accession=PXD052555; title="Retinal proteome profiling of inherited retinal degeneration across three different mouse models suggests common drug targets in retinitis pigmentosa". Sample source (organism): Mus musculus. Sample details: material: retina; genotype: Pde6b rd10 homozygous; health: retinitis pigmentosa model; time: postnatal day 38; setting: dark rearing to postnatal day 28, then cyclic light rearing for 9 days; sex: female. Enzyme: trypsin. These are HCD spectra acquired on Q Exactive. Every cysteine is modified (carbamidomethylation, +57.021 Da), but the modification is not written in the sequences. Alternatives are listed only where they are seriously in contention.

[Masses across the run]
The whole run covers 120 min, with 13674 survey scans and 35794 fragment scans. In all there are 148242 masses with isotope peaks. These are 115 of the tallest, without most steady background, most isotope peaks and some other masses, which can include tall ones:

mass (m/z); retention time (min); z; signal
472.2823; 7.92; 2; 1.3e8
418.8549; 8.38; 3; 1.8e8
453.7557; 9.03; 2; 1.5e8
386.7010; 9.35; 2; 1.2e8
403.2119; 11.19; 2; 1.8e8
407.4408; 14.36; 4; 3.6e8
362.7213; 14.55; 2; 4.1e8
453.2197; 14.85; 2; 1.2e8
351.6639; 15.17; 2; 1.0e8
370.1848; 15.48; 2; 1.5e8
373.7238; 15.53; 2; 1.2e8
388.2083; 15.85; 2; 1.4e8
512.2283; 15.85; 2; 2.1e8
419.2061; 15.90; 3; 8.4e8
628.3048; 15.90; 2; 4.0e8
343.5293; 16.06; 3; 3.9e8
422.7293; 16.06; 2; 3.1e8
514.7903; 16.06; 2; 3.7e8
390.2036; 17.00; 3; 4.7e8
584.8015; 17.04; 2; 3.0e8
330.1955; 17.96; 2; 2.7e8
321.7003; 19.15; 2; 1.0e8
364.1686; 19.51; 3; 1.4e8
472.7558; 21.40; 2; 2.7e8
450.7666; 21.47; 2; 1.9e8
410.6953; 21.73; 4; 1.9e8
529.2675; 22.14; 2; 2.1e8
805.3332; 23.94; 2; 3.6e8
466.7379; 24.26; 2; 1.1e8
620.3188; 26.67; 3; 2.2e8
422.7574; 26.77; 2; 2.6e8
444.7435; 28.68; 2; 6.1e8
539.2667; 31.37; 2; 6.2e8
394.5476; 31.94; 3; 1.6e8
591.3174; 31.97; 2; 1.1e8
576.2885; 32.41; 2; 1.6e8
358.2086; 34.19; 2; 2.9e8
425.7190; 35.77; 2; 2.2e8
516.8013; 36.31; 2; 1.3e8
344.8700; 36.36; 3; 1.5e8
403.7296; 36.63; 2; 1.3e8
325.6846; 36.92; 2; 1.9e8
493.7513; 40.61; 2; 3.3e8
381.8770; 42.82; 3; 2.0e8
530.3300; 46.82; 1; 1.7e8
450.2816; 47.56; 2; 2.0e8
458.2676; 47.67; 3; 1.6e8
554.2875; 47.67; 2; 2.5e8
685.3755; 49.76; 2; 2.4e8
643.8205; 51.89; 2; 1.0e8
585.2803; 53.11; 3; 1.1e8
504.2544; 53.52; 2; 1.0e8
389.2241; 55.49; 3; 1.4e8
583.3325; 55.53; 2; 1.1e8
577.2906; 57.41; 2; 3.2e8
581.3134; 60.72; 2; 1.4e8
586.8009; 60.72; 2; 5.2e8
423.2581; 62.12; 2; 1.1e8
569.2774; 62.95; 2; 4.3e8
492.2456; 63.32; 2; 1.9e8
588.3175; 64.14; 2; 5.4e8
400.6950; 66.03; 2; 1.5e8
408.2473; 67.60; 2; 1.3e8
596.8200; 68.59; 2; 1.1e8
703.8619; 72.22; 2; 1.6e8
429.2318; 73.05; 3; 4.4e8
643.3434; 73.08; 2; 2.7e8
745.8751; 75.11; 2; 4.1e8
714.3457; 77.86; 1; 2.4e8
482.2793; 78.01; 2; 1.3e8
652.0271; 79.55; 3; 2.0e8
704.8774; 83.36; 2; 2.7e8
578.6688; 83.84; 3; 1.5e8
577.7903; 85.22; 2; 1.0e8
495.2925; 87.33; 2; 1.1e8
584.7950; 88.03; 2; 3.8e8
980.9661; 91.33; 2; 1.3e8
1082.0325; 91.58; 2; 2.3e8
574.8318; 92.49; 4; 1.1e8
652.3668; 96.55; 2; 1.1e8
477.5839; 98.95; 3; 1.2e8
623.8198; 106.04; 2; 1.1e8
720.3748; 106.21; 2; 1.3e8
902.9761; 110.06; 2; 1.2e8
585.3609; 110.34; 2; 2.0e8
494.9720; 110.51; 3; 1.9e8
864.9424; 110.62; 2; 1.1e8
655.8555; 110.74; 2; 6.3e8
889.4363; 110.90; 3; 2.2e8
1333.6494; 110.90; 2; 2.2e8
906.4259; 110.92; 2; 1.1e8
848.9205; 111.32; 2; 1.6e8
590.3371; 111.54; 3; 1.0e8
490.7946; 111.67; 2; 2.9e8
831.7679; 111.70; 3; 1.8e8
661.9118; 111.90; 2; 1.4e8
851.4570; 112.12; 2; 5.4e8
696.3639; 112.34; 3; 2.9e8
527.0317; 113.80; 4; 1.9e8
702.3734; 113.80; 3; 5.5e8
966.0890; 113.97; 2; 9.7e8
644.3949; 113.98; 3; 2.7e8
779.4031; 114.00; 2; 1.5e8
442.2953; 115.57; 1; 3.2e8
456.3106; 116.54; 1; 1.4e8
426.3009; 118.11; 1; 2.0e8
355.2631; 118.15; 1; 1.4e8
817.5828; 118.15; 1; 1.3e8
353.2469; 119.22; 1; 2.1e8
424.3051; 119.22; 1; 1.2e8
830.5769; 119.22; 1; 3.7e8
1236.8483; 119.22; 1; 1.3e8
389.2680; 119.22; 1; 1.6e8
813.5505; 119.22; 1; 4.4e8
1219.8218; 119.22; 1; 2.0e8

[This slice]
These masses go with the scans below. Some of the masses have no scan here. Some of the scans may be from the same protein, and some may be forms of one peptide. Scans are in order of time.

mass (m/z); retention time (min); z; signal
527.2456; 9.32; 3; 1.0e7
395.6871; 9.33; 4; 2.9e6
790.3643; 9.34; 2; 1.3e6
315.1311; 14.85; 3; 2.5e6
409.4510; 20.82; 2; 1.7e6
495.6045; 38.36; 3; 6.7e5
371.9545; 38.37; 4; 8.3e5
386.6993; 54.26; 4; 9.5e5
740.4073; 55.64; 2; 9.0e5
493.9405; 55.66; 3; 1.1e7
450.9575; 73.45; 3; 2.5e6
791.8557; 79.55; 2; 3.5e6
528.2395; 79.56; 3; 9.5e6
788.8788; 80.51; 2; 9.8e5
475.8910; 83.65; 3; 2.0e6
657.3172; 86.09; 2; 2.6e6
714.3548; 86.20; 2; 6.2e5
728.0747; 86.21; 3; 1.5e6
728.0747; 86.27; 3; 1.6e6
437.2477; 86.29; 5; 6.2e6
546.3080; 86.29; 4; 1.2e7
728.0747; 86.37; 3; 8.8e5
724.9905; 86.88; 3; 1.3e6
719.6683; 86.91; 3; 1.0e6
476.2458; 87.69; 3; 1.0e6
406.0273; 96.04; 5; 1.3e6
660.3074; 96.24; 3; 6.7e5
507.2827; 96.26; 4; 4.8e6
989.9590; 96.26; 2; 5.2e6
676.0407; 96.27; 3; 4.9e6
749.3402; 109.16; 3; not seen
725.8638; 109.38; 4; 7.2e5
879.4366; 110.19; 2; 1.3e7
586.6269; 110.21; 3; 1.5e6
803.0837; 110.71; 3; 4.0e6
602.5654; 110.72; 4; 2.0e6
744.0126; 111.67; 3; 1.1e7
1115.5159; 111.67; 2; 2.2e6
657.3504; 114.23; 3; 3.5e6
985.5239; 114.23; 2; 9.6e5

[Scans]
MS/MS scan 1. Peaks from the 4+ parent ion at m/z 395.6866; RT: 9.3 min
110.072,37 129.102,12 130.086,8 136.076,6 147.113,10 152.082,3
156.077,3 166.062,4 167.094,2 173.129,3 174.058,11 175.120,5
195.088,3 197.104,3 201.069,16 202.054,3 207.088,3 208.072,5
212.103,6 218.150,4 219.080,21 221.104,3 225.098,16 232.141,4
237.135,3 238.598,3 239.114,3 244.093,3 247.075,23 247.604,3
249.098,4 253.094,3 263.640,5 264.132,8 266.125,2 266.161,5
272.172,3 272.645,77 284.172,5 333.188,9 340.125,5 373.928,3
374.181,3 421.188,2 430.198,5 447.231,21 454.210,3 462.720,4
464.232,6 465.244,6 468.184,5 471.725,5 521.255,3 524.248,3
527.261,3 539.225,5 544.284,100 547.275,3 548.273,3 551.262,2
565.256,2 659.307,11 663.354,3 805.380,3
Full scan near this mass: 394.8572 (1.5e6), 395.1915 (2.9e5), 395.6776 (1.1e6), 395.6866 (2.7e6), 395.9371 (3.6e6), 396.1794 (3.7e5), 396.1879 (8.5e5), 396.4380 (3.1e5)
Top candidate: SHDQAVHTYQEHK
Assignment confidence: near certain
Fragment assignments: Imm-H at 110.072, y1-H2O at 129.102, y1-NH3 at 130.086, Imm-Y at 136.076, y1 at 147.113, a2 at 197.104, b2-H2O at 207.088, b2 at 225.098, y2-H2O at 266.161, y2 at 284.172, b3 at 340.125, y12^4+ at 373.928, y12^4+ isotope at 374.181, y7-H2O^2+ at 462.720, b4 at 468.184, y7^2+ at 471.725, y8^2+ at 521.255, y4-NH3 at 524.248, b5 at 539.225, y6 at 805.380

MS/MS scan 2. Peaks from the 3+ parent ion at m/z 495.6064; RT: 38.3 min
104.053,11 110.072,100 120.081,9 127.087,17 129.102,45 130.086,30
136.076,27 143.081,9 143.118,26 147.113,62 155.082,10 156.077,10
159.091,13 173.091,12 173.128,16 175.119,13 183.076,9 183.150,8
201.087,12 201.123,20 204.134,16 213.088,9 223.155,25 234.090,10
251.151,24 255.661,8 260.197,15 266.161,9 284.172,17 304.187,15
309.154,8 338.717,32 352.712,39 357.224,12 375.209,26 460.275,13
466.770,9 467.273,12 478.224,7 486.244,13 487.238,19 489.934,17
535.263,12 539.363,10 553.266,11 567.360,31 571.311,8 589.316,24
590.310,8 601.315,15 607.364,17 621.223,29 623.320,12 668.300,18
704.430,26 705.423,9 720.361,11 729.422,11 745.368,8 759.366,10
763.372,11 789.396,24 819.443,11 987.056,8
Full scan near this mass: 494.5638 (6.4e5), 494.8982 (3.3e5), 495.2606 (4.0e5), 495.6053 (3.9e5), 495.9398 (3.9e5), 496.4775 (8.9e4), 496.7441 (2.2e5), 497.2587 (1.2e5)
Top candidate: SLRPLHIDGPDHK
Assignment confidence: very likely
Fragment assignments: Imm-H at 110.072, y1-H2O at 129.102, y1-NH3 at 130.086, y1 at 147.113, a2 at 173.128, b2 at 201.123, y2-H2O at 266.161, y2 at 284.172, b6^2+ at 352.712, b3 at 357.224, b8^2+ at 466.770, p-NH3^3+ at 489.934, y5-H2O at 535.263, a5 at 539.363, y5 at 553.266, b5 at 567.360, b11^2+ at 601.315, y6 at 668.300, b6 at 704.430, y7-H2O at 763.372

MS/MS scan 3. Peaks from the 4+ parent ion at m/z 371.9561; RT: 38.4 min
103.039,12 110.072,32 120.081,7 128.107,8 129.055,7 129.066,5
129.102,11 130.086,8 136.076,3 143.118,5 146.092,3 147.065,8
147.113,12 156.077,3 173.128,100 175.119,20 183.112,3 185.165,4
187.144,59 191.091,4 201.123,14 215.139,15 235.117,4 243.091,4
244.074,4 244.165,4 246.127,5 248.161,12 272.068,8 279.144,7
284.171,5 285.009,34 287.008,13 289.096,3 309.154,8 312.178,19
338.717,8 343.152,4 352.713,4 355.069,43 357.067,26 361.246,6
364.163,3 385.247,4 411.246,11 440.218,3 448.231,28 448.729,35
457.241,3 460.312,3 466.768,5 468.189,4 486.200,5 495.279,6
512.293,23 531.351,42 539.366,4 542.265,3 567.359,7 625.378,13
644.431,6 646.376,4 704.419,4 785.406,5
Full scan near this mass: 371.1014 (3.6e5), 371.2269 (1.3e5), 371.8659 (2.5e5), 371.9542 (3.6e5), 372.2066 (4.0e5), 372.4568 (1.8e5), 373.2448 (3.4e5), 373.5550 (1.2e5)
The same neutral mass as scan 2, in a different charge state and at about the same time. Shared peaks include that scan's b2, b5, b6, b6^2+, b8^2+, y1 and y2.
Top candidate: SLRPLHIDGPDHK
Assignment confidence: likely
Fragment assignments: Imm-H at 110.072, y1-H2O at 129.102, y1-NH3 at 130.086, y1 at 147.113, a2 at 173.128, b2-H2O at 183.112, b2 at 201.123, y2 at 284.171, b6^2+ at 352.713, b8^2+ at 466.768, b9^2+ at 495.279, a5 at 539.366, b5 at 567.359, b6 at 704.419

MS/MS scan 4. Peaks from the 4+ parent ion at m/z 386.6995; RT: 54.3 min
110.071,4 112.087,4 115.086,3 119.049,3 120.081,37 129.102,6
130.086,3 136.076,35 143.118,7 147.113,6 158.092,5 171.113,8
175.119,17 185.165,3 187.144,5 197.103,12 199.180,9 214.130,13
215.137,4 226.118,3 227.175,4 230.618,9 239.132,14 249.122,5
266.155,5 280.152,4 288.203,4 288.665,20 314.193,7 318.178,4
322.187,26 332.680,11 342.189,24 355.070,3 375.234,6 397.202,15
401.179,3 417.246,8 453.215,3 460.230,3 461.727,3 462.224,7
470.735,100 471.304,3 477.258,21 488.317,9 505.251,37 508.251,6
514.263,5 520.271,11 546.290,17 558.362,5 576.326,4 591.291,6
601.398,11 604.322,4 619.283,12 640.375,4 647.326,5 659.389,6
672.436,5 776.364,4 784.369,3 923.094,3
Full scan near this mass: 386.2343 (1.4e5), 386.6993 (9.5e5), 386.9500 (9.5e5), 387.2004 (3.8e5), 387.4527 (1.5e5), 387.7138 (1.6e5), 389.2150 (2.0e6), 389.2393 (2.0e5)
Top candidate: GRQYVFERGEFR
Assignment confidence: near certain
Fragment assignments: Imm-R-NH3 at 112.087, Imm-F at 120.081, Imm-Y at 136.076, y1-NH3 at 158.092, y1 at 175.119, b2-NH3 at 197.103, b2 at 214.130, y3^2+ at 226.118, a3 at 314.193, y2 at 322.187, y5^2+ at 332.680, b3 at 342.189, y6^2+ at 397.202, y7-H2O^2+ at 461.727, y7-NH3^2+ at 462.224, y7^2+ at 470.735, a4 at 477.258, b4 at 505.251, y4 at 508.251, y8^2+ at 520.271, a5 at 576.326, b5 at 604.322, y5-NH3 at 647.326, y6-NH3 at 776.364

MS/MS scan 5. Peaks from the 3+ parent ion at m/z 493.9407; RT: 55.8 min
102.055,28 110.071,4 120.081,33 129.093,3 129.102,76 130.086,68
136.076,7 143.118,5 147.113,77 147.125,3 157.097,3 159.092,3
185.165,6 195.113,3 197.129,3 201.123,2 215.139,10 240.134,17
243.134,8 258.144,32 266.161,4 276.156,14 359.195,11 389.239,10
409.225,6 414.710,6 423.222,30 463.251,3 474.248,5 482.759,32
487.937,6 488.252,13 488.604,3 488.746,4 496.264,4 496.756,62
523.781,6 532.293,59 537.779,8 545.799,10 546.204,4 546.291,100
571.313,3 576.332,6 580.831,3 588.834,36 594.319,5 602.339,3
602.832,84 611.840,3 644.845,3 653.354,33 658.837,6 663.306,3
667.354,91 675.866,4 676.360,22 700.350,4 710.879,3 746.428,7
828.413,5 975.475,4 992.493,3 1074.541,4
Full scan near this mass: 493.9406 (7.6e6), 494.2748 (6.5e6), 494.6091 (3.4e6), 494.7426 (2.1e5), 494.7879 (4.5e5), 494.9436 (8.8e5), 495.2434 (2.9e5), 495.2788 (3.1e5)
Top candidate: RAFRGEQFVLEK
Assignment confidence: near certain
Fragment assignments: Imm-E at 102.055, Imm-F at 120.081, y1-H2O at 129.102, y1-NH3 at 130.086, y1 at 147.113, int. LE-CO at 215.139, int. LE at 243.134, y2-H2O at 258.144, b4^2+ at 266.161, y2 at 276.156, b6^2+ at 359.195, y3 at 389.239, b7-NH3^2+ at 414.710, b7^2+ at 423.222, p-H2O^3+ at 487.937, b8^2+ at 496.756, b9-NH3^2+ at 537.779, b9^2+ at 546.291, b5-NH3 at 571.313, b10-NH3^2+ at 594.319, b10^2+ at 602.832, y11-H2O^2+ at 653.354, b11-NH3^2+ at 658.837, b11^2+ at 667.354, b6-NH3 at 700.350, b7-NH3 at 828.413, b8-NH3 at 975.475, b9-NH3 at 1074.541

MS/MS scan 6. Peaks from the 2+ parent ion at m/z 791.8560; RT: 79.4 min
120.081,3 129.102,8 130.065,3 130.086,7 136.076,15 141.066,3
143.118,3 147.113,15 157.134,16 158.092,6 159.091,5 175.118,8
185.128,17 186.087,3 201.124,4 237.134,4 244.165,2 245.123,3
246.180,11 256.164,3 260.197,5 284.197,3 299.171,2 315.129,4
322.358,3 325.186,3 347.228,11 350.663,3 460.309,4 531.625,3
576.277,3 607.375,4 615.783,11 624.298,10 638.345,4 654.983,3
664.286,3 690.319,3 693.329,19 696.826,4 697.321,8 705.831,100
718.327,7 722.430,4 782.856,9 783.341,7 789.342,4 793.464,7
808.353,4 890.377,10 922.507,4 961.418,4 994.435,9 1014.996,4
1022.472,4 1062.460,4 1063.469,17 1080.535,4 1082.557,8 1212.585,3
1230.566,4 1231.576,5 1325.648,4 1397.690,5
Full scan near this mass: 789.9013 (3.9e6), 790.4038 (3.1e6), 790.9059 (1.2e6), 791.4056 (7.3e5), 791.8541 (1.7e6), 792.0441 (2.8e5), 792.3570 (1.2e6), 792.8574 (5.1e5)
Top candidate: GDYPRWDAWSSSR
Assignment confidence: near certain
Fragment assignments: Imm-Y at 136.076, y1-NH3 at 158.092, Imm-W at 159.091, y1 at 175.118, y2-NH3 at 245.123, y10-NH3^2+ at 615.783, y10^2+ at 624.298, y6 at 693.329, y11-H2O^2+ at 696.826, y11-NH3^2+ at 697.321, y11^2+ at 705.831, p-H2O^2+ at 782.856, p-NH3^2+ at 783.341, y7 at 808.353, b7 at 890.377, b8 at 961.418, y8 at 994.435, y10-NH3 at 1230.566, y10-NH3 isotope at 1231.576

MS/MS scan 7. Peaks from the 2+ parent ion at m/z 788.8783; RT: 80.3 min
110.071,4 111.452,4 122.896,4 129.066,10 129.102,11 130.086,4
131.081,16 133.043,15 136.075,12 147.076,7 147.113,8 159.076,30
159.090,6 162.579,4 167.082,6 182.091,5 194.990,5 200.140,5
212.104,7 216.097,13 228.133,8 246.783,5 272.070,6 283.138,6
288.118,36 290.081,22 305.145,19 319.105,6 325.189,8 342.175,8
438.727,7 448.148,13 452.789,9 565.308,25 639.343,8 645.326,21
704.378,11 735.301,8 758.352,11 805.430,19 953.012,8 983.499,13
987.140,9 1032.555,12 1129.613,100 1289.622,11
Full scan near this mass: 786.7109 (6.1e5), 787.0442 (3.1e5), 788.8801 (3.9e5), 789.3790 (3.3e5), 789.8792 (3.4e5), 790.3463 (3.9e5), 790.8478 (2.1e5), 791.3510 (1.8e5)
Top candidate: SAECPNLTDSLLEK
Assignment confidence: near certain
Fragment assignments: y1-H2O at 129.102, y1-NH3 at 130.086, a2 at 131.081, Imm-C(cam) at 133.043, y1 at 147.113, b2 at 159.076, int. NL-CO at 200.140, int. PN at 212.104, int. NL at 228.133, int. EC-H2O at 272.070, b3 at 288.118, int. EC at 290.081, int. PNL at 325.189, b4 at 448.148, y10^2+ at 565.308, y11^2+ at 645.326, y6 at 704.378, y7 at 805.430, y9 at 1032.555, y10 at 1129.613, y11 at 1289.622

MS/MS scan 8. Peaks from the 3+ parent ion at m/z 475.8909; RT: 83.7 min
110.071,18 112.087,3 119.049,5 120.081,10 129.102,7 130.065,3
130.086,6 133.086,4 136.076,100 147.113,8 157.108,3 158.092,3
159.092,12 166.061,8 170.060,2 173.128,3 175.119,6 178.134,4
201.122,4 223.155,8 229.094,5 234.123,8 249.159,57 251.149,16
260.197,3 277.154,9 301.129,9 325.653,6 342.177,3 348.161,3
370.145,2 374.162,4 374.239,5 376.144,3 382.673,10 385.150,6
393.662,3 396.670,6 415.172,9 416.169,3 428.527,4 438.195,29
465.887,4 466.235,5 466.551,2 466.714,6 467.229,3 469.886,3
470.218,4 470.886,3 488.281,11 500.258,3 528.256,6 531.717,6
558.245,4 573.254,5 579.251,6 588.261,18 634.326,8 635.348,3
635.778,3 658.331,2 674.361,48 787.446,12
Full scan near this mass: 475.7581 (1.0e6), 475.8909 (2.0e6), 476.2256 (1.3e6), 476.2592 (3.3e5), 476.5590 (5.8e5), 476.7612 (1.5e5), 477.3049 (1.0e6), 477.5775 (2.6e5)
Top candidate: LHLFENPAFSGR and a calcium ion in place of two protons (+37.947 Da), position not fixed by the fragments
Assignment confidence: toss-up
Fragment assignments: Imm-H at 110.071, Imm-R-NH3 at 112.087, Imm-F at 120.081, y1-H2O at 157.108, y1-NH3 at 158.092, y1 at 175.119, a2 at 223.155, b2 at 251.149, b6^2+ at 396.670, y11^3+ at 438.195, y4 at 466.235, p-H2O^3+ at 469.886, p-NH3^3+ at 470.218, y9^2+ at 531.717, y10-H2O^2+ at 579.251, y10^2+ at 588.261, y6 at 634.326

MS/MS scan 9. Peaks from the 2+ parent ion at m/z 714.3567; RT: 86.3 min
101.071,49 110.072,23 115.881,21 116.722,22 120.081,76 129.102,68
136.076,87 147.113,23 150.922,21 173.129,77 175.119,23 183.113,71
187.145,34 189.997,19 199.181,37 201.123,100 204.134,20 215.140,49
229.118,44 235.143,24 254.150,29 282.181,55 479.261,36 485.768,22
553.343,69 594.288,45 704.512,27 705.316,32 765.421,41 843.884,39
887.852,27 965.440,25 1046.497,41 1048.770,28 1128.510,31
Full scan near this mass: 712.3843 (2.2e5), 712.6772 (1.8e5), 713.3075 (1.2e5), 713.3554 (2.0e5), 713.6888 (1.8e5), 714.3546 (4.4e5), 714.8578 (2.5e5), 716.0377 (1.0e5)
Top candidate: VTVYELEN[Deamidated]FQGK
Assignment confidence: near certain
Fragment assignments: Imm-Q at 101.071, Imm-F at 120.081, y1-H2O at 129.102, Imm-Y at 136.076, y1 at 147.113, a2 at 173.129, b2-H2O at 183.113, b2 at 201.123, y2 at 204.134, b3-H2O at 282.181, y4 at 479.261, y5 at 594.288, y6-H2O at 705.316, y9 at 1128.510

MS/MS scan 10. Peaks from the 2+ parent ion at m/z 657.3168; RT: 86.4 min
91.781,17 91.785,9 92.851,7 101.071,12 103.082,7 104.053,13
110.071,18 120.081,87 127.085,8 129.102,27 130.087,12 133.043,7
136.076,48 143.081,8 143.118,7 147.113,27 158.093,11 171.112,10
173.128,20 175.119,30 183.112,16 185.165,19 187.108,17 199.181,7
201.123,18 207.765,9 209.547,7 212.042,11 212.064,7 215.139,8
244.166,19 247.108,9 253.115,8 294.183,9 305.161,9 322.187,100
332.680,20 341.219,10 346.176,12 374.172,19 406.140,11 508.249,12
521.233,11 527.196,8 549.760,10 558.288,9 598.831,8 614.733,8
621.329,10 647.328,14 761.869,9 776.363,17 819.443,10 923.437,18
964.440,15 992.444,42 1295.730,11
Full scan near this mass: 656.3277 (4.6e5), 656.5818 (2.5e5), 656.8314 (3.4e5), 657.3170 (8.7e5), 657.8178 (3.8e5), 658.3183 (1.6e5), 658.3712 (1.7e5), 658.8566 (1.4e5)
Against scan 4, this peptide measures about 230.15 Da lighter. Shared peaks include scan 4's y1, y2, y4 and y5^2+. Moved by the same mass: that scan's b5 to 374.172 (b3 here).
Top candidate: [Gln->pyro-Glu]-QYVFERGEFR
Assignment confidence: near certain
Fragment assignments: Imm-Q at 101.071, Imm-F at 120.081, Imm-Y at 136.076, y1-NH3 at 158.093, y1 at 175.119, a2 at 247.108, y2-NH3 at 305.161, y2 at 322.187, y5^2+ at 332.680, a3 at 346.176, b3 at 374.172, y4 at 508.249, b4 at 521.233, y5-NH3 at 647.328, y6-NH3 at 776.363, y7-NH3 at 923.437, b8 at 992.444

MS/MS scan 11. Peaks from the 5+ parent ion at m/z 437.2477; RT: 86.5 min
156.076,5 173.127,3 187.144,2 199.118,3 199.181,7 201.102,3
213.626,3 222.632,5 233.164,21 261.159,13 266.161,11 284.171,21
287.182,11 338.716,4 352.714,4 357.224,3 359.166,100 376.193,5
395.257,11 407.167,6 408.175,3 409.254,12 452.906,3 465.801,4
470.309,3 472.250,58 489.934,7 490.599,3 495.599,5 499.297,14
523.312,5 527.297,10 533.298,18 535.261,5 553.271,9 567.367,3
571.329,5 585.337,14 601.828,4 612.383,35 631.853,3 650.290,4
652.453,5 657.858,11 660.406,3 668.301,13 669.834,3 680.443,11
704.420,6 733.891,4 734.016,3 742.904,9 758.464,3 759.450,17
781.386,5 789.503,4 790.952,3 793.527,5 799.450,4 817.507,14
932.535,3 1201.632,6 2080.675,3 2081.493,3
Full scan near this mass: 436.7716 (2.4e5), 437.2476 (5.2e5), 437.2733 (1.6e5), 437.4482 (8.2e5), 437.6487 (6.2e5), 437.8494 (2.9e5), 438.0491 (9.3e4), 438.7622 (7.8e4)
Compared with scan 2, the neutral mass is about 697.40 Da heavier. The peaks in common include that scan's y2, y5 and y6.
Top candidate: RSDILLSLRPLHIDGPDHK
Assignment confidence: very likely
Fragment assignments: y2-H2O at 266.161, y2 at 284.171, int. SLR at 357.224, b3 at 359.166, int. GPDH at 407.167, int. LSLR at 470.309, b4 at 472.250, y13^3+ at 495.599, y14^3+ at 533.298, y5-H2O at 535.261, y5 at 553.271, b5 at 585.337, y6-H2O at 650.290, y6 at 668.301, y13-H2O^2+ at 733.891, y13^2+ at 742.904, y7 at 781.386, y14^2+ at 799.450

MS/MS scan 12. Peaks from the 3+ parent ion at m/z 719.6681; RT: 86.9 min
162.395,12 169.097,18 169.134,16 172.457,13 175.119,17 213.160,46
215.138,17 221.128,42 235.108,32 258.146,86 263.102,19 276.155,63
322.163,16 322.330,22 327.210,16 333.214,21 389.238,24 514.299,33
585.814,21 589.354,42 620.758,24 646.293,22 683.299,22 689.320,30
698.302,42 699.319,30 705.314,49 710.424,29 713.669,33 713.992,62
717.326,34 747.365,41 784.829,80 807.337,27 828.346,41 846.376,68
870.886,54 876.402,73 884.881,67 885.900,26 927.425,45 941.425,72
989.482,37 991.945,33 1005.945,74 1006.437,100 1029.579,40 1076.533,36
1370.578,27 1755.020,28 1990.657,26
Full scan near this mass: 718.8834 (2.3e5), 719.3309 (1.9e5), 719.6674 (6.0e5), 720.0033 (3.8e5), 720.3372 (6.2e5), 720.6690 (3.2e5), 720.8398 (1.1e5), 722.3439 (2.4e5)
Top candidate: RCELSAECPNLTDSLLEK with a sodium ion in place of a proton (+21.982 Da) (unlocalised)
Assignment confidence: toss-up
Fragment assignments: int. LT at 215.138, y2-H2O at 258.146, y2 at 276.155, y3 at 389.238, y5 at 589.354, b5 at 646.293, b6-H2O at 699.319, p-H2O^3+ at 713.669, p-NH3^3+ at 713.992, b6 at 717.326, b13^2+ at 784.829, b14^2+ at 828.346, b7 at 846.376, b15^2+ at 884.881, b16^2+ at 941.425, y17-H2O^2+ at 991.945, b17^2+ at 1005.945

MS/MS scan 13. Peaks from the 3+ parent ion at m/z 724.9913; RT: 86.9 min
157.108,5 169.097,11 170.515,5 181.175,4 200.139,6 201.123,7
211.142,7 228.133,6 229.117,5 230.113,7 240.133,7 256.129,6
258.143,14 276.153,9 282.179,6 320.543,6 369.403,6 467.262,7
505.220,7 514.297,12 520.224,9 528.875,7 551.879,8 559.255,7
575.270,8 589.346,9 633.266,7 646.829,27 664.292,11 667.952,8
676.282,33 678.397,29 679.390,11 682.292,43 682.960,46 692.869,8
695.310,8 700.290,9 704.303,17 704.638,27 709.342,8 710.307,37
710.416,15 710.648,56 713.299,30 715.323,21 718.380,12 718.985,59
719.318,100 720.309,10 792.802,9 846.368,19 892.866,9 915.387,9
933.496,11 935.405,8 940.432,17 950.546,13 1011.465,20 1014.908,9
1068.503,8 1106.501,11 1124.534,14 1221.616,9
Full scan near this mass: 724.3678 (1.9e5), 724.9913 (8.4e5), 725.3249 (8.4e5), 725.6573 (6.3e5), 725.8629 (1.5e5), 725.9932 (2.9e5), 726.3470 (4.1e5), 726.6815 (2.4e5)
Top candidate: unassigned

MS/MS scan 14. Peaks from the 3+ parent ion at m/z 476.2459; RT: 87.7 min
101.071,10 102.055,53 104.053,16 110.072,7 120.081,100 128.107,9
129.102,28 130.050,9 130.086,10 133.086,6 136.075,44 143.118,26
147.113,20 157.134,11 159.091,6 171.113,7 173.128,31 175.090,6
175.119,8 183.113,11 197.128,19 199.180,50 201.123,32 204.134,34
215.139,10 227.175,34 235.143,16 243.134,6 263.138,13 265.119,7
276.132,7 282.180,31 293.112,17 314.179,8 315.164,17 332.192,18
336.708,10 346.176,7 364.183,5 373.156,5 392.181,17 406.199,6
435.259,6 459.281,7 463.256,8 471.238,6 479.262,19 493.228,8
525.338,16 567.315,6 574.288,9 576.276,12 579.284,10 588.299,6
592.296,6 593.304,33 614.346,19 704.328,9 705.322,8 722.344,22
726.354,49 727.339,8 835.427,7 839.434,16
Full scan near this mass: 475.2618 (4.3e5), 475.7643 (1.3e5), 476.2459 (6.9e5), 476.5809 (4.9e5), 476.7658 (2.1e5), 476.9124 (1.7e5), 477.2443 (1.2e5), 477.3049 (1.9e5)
Compared with scan 9, the neutral mass is about 0.98 Da lighter. The peaks in common include scan 9's b2, y1, y2 and y4. Shifted by that mass: scan 9's y5 to 593.304.
Top candidate: VTVYELENFQGK
Assignment confidence: near certain
Fragment assignments: Imm-Q at 101.071, Imm-E at 102.055, Imm-F at 120.081, y1-H2O at 129.102, y1-NH3 at 130.086, Imm-Y at 136.075, y1 at 147.113, a2 at 173.128, b2-H2O at 183.113, b2 at 201.123, y2 at 204.134, int. EL-CO at 215.139, int. VY-CO at 235.143, int. EL at 243.134, int. VY at 263.138, int. YE-CO at 265.119, int. FQ at 276.132, b3-H2O at 282.180, int. YE at 293.112, y3-H2O at 314.179, y3-NH3 at 315.164, y3 at 332.192, int. TVY-H2O at 346.176, int. TVY at 364.183, int. VYE at 392.181, int. YEL at 406.199, a4 at 435.259, b4 at 463.256, y4 at 479.262, int. TVYE at 493.228, b5-H2O at 574.288, y5-NH3 at 576.276, b5 at 592.296, y5 at 593.304, y6-H2O at 704.328, y6-NH3 at 705.322, y6 at 722.344, y7 at 835.427

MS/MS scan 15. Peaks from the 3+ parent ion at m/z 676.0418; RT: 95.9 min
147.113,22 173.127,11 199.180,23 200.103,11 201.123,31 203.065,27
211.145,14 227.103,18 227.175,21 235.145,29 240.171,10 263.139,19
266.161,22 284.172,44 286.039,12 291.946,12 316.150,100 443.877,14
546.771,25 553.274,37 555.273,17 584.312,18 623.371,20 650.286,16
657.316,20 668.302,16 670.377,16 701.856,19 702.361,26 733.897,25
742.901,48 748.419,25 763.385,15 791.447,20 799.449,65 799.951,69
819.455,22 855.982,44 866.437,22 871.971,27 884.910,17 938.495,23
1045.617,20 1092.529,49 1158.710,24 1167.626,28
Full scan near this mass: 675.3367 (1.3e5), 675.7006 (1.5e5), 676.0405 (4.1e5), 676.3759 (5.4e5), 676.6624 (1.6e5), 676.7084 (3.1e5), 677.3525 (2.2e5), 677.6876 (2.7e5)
Relative to scan 11, the neutral mass is about 156.10 Da lighter. The peaks in common include scan 11's y2, y5, y6, y13^2+ and y14^2+. Shifted by that mass: that scan's b3 to 203.065 (b2 here), b4 to 316.150 (b3 here).
Top candidate: SDILLSLRPLHIDGPDHK
Assignment confidence: near certain
Fragment assignments: y1 at 147.113, int. LS-CO at 173.127, int. IL-CO at 199.180, y3^2+ at 200.103, int. LS at 201.123, b2 at 203.065, int. PL at 211.145, int. IL at 227.175, y2-H2O at 266.161, y2 at 284.172, b3 at 316.150, y5 at 553.274, b11^2+ at 623.371, y6-H2O at 650.286, y6 at 668.302, p-NH3^3+ at 670.377, y13-H2O^2+ at 733.897, y13^2+ at 742.901, y7-H2O at 763.385, y14^2+ at 799.449, y14^2+ isotope at 799.951, y15^2+ at 855.982, b16^2+ at 871.971

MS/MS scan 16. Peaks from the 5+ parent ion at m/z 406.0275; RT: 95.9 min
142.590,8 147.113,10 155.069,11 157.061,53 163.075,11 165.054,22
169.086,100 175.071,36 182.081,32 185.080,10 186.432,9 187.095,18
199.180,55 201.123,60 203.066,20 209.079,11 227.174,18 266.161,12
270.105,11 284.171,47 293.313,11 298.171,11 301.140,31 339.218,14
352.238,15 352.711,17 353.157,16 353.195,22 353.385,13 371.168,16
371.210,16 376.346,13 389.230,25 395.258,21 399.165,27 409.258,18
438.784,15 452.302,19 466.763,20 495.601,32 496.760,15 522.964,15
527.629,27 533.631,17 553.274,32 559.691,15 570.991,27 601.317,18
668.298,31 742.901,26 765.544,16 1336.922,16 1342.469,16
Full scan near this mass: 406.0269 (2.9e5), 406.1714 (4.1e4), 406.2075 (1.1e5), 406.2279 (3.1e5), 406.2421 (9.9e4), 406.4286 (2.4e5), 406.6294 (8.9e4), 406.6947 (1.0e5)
The same neutral mass as scan 15, in a different charge state and at about the same time. Shared peaks include that scan's b2, y1, y2, y5, y6 and y13^2+.
Top candidate: SDILLSLRPLHIDGPDHK
Assignment confidence: very likely
Fragment assignments: y2^2+ at 142.590, y1 at 147.113, a2 at 175.071, b2 at 203.066, y2-H2O at 266.161, y2 at 284.171, y13^3+ at 495.601, y5 at 553.274, y15^3+ at 570.991, y6 at 668.298, y13^2+ at 742.901

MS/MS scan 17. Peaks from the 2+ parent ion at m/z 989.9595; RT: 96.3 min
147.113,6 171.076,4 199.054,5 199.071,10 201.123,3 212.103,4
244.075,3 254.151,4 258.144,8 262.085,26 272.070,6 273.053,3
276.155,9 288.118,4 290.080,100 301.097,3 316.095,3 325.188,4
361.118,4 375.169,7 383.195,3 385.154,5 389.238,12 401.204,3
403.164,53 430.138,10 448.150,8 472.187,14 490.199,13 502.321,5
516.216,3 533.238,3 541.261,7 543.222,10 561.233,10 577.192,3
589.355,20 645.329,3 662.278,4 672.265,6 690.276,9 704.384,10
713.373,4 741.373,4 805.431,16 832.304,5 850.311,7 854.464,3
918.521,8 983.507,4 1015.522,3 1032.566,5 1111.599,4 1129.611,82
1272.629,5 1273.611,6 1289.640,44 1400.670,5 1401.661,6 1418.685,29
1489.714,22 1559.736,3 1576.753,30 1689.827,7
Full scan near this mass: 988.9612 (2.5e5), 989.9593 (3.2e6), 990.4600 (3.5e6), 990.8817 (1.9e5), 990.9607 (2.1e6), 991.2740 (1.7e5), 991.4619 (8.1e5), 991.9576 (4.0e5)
Against scan 7, this peptide measures about 402.16 Da heavier. The peaks in common include scan 7's y1, y6, y7, y9, y10, y11 and y11^2+. Moved by the same mass: that scan's b2 to 561.233 (b5 here), b3 to 690.276 (b6 here), b4 to 850.311 (b7 here).
Top candidate: CELSAECPNLTDSLLEK
Assignment confidence: near certain
Fragment assignments: y1 at 147.113, int. LS at 201.123, int. PN at 212.103, y2-H2O at 258.144, a2 at 262.085, b2-H2O at 272.070, y2 at 276.155, int. SAE at 288.118, b2 at 290.080, int. PNL at 325.188, int. AEC at 361.118, a3 at 375.169, b3-H2O at 385.154, y3 at 389.238, int. ELSA at 401.204, b3 at 403.164, int. SAEC at 448.150, b4-H2O at 472.187, b4 at 490.199, y4 at 502.321, a5 at 533.238, int. PNLTD at 541.261, b5-H2O at 543.222, b5 at 561.233, y5 at 589.355, y11^2+ at 645.329, a6 at 662.278, b6-H2O at 672.265, b6 at 690.276, y6 at 704.384, y7 at 805.431, b7-H2O at 832.304, b7 at 850.311, y8 at 918.521, y9-NH3 at 1015.522, y9 at 1032.566, y10-H2O at 1111.599, y10 at 1129.611, y11 at 1289.640, y12-H2O at 1400.670, y12-NH3 at 1401.661, y12 at 1418.685, y13 at 1489.714, y14-NH3 at 1559.736, y14 at 1576.753, y15 at 1689.827

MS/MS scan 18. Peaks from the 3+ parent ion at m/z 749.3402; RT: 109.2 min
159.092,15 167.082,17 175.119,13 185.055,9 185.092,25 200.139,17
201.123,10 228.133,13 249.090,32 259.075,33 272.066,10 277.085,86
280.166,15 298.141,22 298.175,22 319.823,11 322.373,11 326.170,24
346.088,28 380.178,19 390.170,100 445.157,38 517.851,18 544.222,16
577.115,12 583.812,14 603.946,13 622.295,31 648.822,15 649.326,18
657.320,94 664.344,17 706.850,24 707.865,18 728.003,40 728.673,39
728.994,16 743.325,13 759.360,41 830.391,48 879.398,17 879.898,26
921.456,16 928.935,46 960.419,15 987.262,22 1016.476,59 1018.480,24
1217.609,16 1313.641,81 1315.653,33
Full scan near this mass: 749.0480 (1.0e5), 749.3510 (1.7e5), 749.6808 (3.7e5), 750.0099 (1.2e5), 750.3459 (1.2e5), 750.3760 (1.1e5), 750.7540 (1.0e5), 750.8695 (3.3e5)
Top candidate: M[Oxidation]EIVDDDVPSLWAHGFQDR
Assignment confidence: very likely
Fragment assignments: Imm-W at 159.092, int. PS-H2O at 167.082, y1 at 175.119, int. PS at 185.092, int. SL at 201.123, a2 at 249.090, b2-H2O at 259.075, b2 at 277.085, int. PSL-H2O at 280.166, int. PSL at 298.175, b3-CH4SO at 326.170, int. DDD at 346.088, y6^2+ at 380.178, b3 at 390.170, int. VDDD at 445.157, y5 at 622.295, y11^2+ at 657.320, y6 at 759.360, y7 at 830.391, y15^2+ at 879.398, y15^2+ isotope at 879.898, y16^2+ at 928.935, y8 at 1016.476, y11 at 1313.641

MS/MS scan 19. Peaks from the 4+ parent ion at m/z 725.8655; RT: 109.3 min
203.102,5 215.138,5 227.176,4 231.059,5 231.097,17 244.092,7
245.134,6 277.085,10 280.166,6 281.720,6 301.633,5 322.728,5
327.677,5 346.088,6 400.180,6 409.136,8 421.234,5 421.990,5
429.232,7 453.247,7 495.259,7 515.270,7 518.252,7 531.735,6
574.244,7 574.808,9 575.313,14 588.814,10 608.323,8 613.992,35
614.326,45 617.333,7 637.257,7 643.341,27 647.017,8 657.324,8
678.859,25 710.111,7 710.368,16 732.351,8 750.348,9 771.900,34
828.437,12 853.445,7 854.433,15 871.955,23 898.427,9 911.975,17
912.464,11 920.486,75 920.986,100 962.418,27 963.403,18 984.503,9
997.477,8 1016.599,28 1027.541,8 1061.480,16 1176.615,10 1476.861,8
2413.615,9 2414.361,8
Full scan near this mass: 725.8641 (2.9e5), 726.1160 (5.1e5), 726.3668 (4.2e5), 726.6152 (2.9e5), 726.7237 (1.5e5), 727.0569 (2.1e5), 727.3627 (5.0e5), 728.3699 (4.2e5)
Top candidate: KM[Oxidation]EIVDDDVPSLWAHGFQDRVASIR
Assignment confidence: very likely
Fragment assignments: int. DDD at 346.088, y11^3+ at 429.232, y10^2+ at 574.808, y16^3+ at 613.992, y16^3+ isotope at 614.326, b5 at 617.333, y11^2+ at 643.341, y17^3+ at 647.017, y12^2+ at 678.859, b6 at 732.351, y13^2+ at 771.900, y14^2+ at 828.437, y15^2+ at 871.955, y16-NH3^2+ at 911.975, y16^2+ at 920.486, y16^2+ isotope at 920.986, b8 at 962.418, b9-CH4SO at 997.477, y18^2+ at 1027.541, b9 at 1061.480

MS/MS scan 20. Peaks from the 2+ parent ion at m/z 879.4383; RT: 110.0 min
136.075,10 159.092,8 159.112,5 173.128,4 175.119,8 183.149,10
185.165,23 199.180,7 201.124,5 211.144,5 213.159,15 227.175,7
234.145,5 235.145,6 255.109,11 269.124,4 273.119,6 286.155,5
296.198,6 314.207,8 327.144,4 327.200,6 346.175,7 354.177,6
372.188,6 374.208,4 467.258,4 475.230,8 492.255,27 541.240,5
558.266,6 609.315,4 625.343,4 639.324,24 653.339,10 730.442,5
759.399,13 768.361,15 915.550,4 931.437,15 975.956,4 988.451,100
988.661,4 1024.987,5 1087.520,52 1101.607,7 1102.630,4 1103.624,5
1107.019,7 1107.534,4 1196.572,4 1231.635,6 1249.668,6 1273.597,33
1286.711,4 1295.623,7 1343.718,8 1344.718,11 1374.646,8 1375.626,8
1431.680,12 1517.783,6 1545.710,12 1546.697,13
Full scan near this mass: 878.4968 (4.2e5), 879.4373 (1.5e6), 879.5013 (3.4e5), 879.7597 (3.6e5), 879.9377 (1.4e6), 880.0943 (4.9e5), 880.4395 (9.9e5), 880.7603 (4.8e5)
Top candidate: VINGTWVGYEFPGYR
Assignment confidence: near certain
Fragment assignments: Imm-Y at 136.075, Imm-W at 159.092, y1 at 175.119, a2 at 185.165, b2 at 213.159, int. NGT-H2O at 255.109, int. NGT at 273.119, int. WV at 286.155, b3 at 327.200, b5-H2O at 467.258, y4-NH3 at 475.230, y4 at 492.255, y5 at 639.324, b6-H2O at 653.339, y6 at 768.361, y7 at 931.437, y8 at 988.451, y9 at 1087.520, y10 at 1273.597, y11 at 1374.646, y12 at 1431.680, y13 at 1545.710

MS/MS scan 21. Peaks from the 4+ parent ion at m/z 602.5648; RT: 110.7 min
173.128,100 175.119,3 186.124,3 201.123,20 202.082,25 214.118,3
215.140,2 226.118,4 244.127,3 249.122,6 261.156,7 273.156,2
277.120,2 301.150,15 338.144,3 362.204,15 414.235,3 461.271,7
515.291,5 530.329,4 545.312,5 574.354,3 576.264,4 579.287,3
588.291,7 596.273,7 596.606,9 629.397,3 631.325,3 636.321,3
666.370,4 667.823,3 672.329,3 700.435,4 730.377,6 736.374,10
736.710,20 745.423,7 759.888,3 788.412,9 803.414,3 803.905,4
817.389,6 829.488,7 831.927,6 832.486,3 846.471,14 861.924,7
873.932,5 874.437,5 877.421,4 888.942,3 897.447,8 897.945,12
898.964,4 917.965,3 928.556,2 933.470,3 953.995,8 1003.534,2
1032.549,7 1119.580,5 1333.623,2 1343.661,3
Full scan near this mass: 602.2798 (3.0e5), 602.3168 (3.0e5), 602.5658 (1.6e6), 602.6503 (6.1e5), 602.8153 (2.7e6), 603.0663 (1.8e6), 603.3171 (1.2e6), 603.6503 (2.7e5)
Top candidate: SLSNVIAHEISHSWTGNLVTNK
Assignment confidence: near certain
Fragment assignments: a2 at 173.128, int. NV-CO at 186.124, b2 at 201.123, int. SN at 202.082, int. NV at 214.118, y2-NH3 at 244.127, y2 at 261.156, int. SNV at 301.150, int. AHE at 338.144, y3 at 362.204, int. LSNV at 414.235, y4 at 461.271, y5 at 574.354, y17^3+ at 636.321, y12^2+ at 672.329, y20^3+ at 736.374, y20^3+ isotope at 736.710, y7 at 745.423, b15^2+ at 831.927, y8 at 846.471, y15^2+ at 861.924, y16-NH3^2+ at 888.942, y16^2+ at 897.447, y16^2+ isotope at 897.945, b9-H2O at 933.470, y17^2+ at 953.995, y18^2+ at 1003.534, y9 at 1032.549, y10 at 1119.580, y12 at 1343.661
Probable co-eluting peptide: EFVEAVLELR/2 at m/z 602.83, with y1 at 175.119, b2 at 277.120, y4 at 530.329, b5 at 576.264, y5 at 629.397, y6 at 700.435

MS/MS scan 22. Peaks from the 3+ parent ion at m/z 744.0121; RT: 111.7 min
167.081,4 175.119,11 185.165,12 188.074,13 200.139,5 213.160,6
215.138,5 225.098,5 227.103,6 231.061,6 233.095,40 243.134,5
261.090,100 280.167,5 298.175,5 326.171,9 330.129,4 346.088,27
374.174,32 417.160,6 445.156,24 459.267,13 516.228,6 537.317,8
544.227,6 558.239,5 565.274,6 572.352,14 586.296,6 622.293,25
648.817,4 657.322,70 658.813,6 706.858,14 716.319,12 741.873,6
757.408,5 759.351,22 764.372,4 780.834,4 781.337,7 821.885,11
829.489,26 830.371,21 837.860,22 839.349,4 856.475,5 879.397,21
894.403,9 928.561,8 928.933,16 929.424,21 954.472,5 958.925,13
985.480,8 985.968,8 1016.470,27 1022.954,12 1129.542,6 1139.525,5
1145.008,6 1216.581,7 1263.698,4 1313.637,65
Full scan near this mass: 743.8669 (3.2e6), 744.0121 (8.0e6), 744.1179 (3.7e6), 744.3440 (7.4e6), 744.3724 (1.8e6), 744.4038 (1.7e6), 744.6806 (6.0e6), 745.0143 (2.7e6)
Against scan 18, the neutral mass is about 15.98 Da lighter. The peaks in common include scan 18's y1, y5, y6, y8, y11, y11^2+, y15^2+ and y16^2+.
Top candidate: MEIVDDDVPSLWAHGFQDR
Assignment confidence: near certain
Fragment assignments: y1 at 175.119, int. IV-CO at 185.165, int. IV at 213.160, int. EI-CO at 215.138, int. DD at 231.061, a2 at 233.095, int. EI at 243.134, b2 at 261.090, int. PSL-H2O at 280.167, int. PSL at 298.175, int. VDD at 330.129, int. DDD at 346.088, b3 at 374.174, int. VDDD at 445.156, y4 at 565.274, y5 at 622.293, y11^2+ at 657.322, y12^2+ at 706.858, y6 at 759.351, y13^2+ at 764.372, y14^2+ at 821.885, y15^2+ at 879.397, y16^2+ at 928.933, y17^2+ at 985.480, y8 at 1016.470, y10 at 1216.581, y11 at 1313.637

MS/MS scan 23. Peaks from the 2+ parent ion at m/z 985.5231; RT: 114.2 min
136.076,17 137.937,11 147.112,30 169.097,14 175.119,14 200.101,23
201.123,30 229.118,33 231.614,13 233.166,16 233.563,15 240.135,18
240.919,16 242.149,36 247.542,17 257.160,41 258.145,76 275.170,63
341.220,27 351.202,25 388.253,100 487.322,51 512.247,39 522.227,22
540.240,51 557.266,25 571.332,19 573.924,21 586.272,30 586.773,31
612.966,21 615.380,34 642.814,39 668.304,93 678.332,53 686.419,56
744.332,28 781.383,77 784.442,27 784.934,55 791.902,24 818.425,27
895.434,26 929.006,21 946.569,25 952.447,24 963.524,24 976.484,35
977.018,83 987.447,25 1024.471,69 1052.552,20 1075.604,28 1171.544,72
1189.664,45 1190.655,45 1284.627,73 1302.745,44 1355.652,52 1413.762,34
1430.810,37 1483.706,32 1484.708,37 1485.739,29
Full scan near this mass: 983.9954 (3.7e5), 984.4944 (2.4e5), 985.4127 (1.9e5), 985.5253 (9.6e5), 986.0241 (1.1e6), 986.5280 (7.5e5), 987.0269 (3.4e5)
Top candidate: DLSSHQLNEFLAQVLQK
Assignment confidence: near certain
Fragment assignments: y1 at 147.112, int. AQ at 200.101, a2 at 201.123, b2 at 229.118, int. QL at 242.149, y2-H2O at 257.160, y2-NH3 at 258.145, y2 at 275.170, int. QVL at 341.220, y3 at 388.253, y4 at 487.322, a5 at 512.247, b5-H2O at 522.227, b5 at 540.240, b10^2+ at 586.272, b10^2+ isotope at 586.773, y5 at 615.380, b11^2+ at 642.814, b6 at 668.304, b12^2+ at 678.332, y6 at 686.419, b7 at 781.383, y13^2+ at 784.442, b14^2+ at 791.902, b8 at 895.434, y8 at 946.569, p-NH3^2+ at 977.018, b9 at 1024.471, y9 at 1075.604, b10 at 1171.544, y10 at 1189.664, b11 at 1284.627, y11 at 1302.745, b12 at 1355.652, y12-NH3 at 1413.762, y12 at 1430.810, b13 at 1483.706, b13 isotope at 1484.708

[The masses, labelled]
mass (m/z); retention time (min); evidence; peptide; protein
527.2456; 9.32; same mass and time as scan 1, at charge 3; SHDQAVHTYQEHK; Lta4h
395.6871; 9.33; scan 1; SHDQAVHTYQEHK; Lta4h
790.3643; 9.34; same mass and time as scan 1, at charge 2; SHDQAVHTYQEHK; Lta4h
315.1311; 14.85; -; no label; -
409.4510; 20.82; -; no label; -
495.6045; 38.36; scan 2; SLRPLHIDGPDHK; Crybb3
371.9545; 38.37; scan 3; SLRPLHIDGPDHK (uncertain); Crybb3, if the peptide is right
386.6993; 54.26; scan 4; GRQYVFERGEFR; Crybb3
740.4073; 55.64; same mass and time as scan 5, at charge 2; RAFRGEQFVLEK; Crybb3
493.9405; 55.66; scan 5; RAFRGEQFVLEK; Crybb3
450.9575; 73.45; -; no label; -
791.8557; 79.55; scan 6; GDYPRWDAWSSSR; Crybb3
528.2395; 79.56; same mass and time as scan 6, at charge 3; GDYPRWDAWSSSR; Crybb3
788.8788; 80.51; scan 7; SAECPNLTDSLLEK; Crybb3
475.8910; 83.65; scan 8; LHLFENPAFSGR with a calcium ion in place of two protons (+37.947 Da) (unlocalised) (only a guess); Crybb3, if the peptide is right
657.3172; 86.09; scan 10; [Gln->pyro-Glu]-QYVFERGEFR; Crybb3
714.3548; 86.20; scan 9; VTVYELEN[Deamidated]FQGK; Crybb3
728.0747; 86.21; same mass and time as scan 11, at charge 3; RSDILLSLRPLHIDGPDHK; Crybb3
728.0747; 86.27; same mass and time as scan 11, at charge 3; RSDILLSLRPLHIDGPDHK; Crybb3
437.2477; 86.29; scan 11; RSDILLSLRPLHIDGPDHK; Crybb3
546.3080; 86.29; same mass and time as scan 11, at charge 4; RSDILLSLRPLHIDGPDHK; Crybb3
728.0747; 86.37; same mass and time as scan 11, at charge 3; RSDILLSLRPLHIDGPDHK; Crybb3
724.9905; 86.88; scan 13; no label; -
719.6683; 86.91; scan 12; RCELSAECPNLTDSLLEK and a sodium ion in place of a proton (+21.982 Da), position not fixed by the fragments (only a guess); Crybb3, if the peptide is right
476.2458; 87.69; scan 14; VTVYELENFQGK; Crybb3
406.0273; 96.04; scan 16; SDILLSLRPLHIDGPDHK; Crybb3
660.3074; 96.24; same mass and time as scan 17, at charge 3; CELSAECPNLTDSLLEK; Crybb3
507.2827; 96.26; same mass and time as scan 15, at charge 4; SDILLSLRPLHIDGPDHK; Crybb3
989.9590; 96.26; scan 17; CELSAECPNLTDSLLEK; Crybb3
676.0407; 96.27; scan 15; SDILLSLRPLHIDGPDHK; Crybb3
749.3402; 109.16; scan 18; M[Oxidation]EIVDDDVPSLWAHGFQDR; Crybb3
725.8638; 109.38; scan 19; KM[Oxidation]EIVDDDVPSLWAHGFQDRVASIR; Crybb3
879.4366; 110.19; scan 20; VINGTWVGYEFPGYR; Crybb3
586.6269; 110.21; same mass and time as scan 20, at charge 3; VINGTWVGYEFPGYR; Crybb3
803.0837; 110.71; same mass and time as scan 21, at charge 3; SLSNVIAHEISHSWTGNLVTNK; Lta4h
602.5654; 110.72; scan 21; SLSNVIAHEISHSWTGNLVTNK; Lta4h
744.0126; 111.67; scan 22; MEIVDDDVPSLWAHGFQDR; Crybb3
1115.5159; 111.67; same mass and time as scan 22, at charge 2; MEIVDDDVPSLWAHGFQDR; Crybb3
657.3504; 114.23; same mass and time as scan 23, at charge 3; DLSSHQLNEFLAQVLQK; Lta4h
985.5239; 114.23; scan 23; DLSSHQLNEFLAQVLQK; Lta4h

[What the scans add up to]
- Scans 1, 21 and 23: 3 peptides of Leukotriene A-4 hydrolase (Lta4h, P24527). These scans cover residues 289-310, 494-510 and 581-593 of its 611 residues.
- Scans 2, 4, 5, 6, 7, 9, 10, 11, 14, 15, 16, 17, 18, 19, 20 and 22: 13 peptides of Beta-crystallin B3 (Crybb3, Q9JJU9). These scans cover residues 26-37, 39-55, 72-115 and 128-179 of its 211 residues. Scans 3, 8 and 12 may belong here too.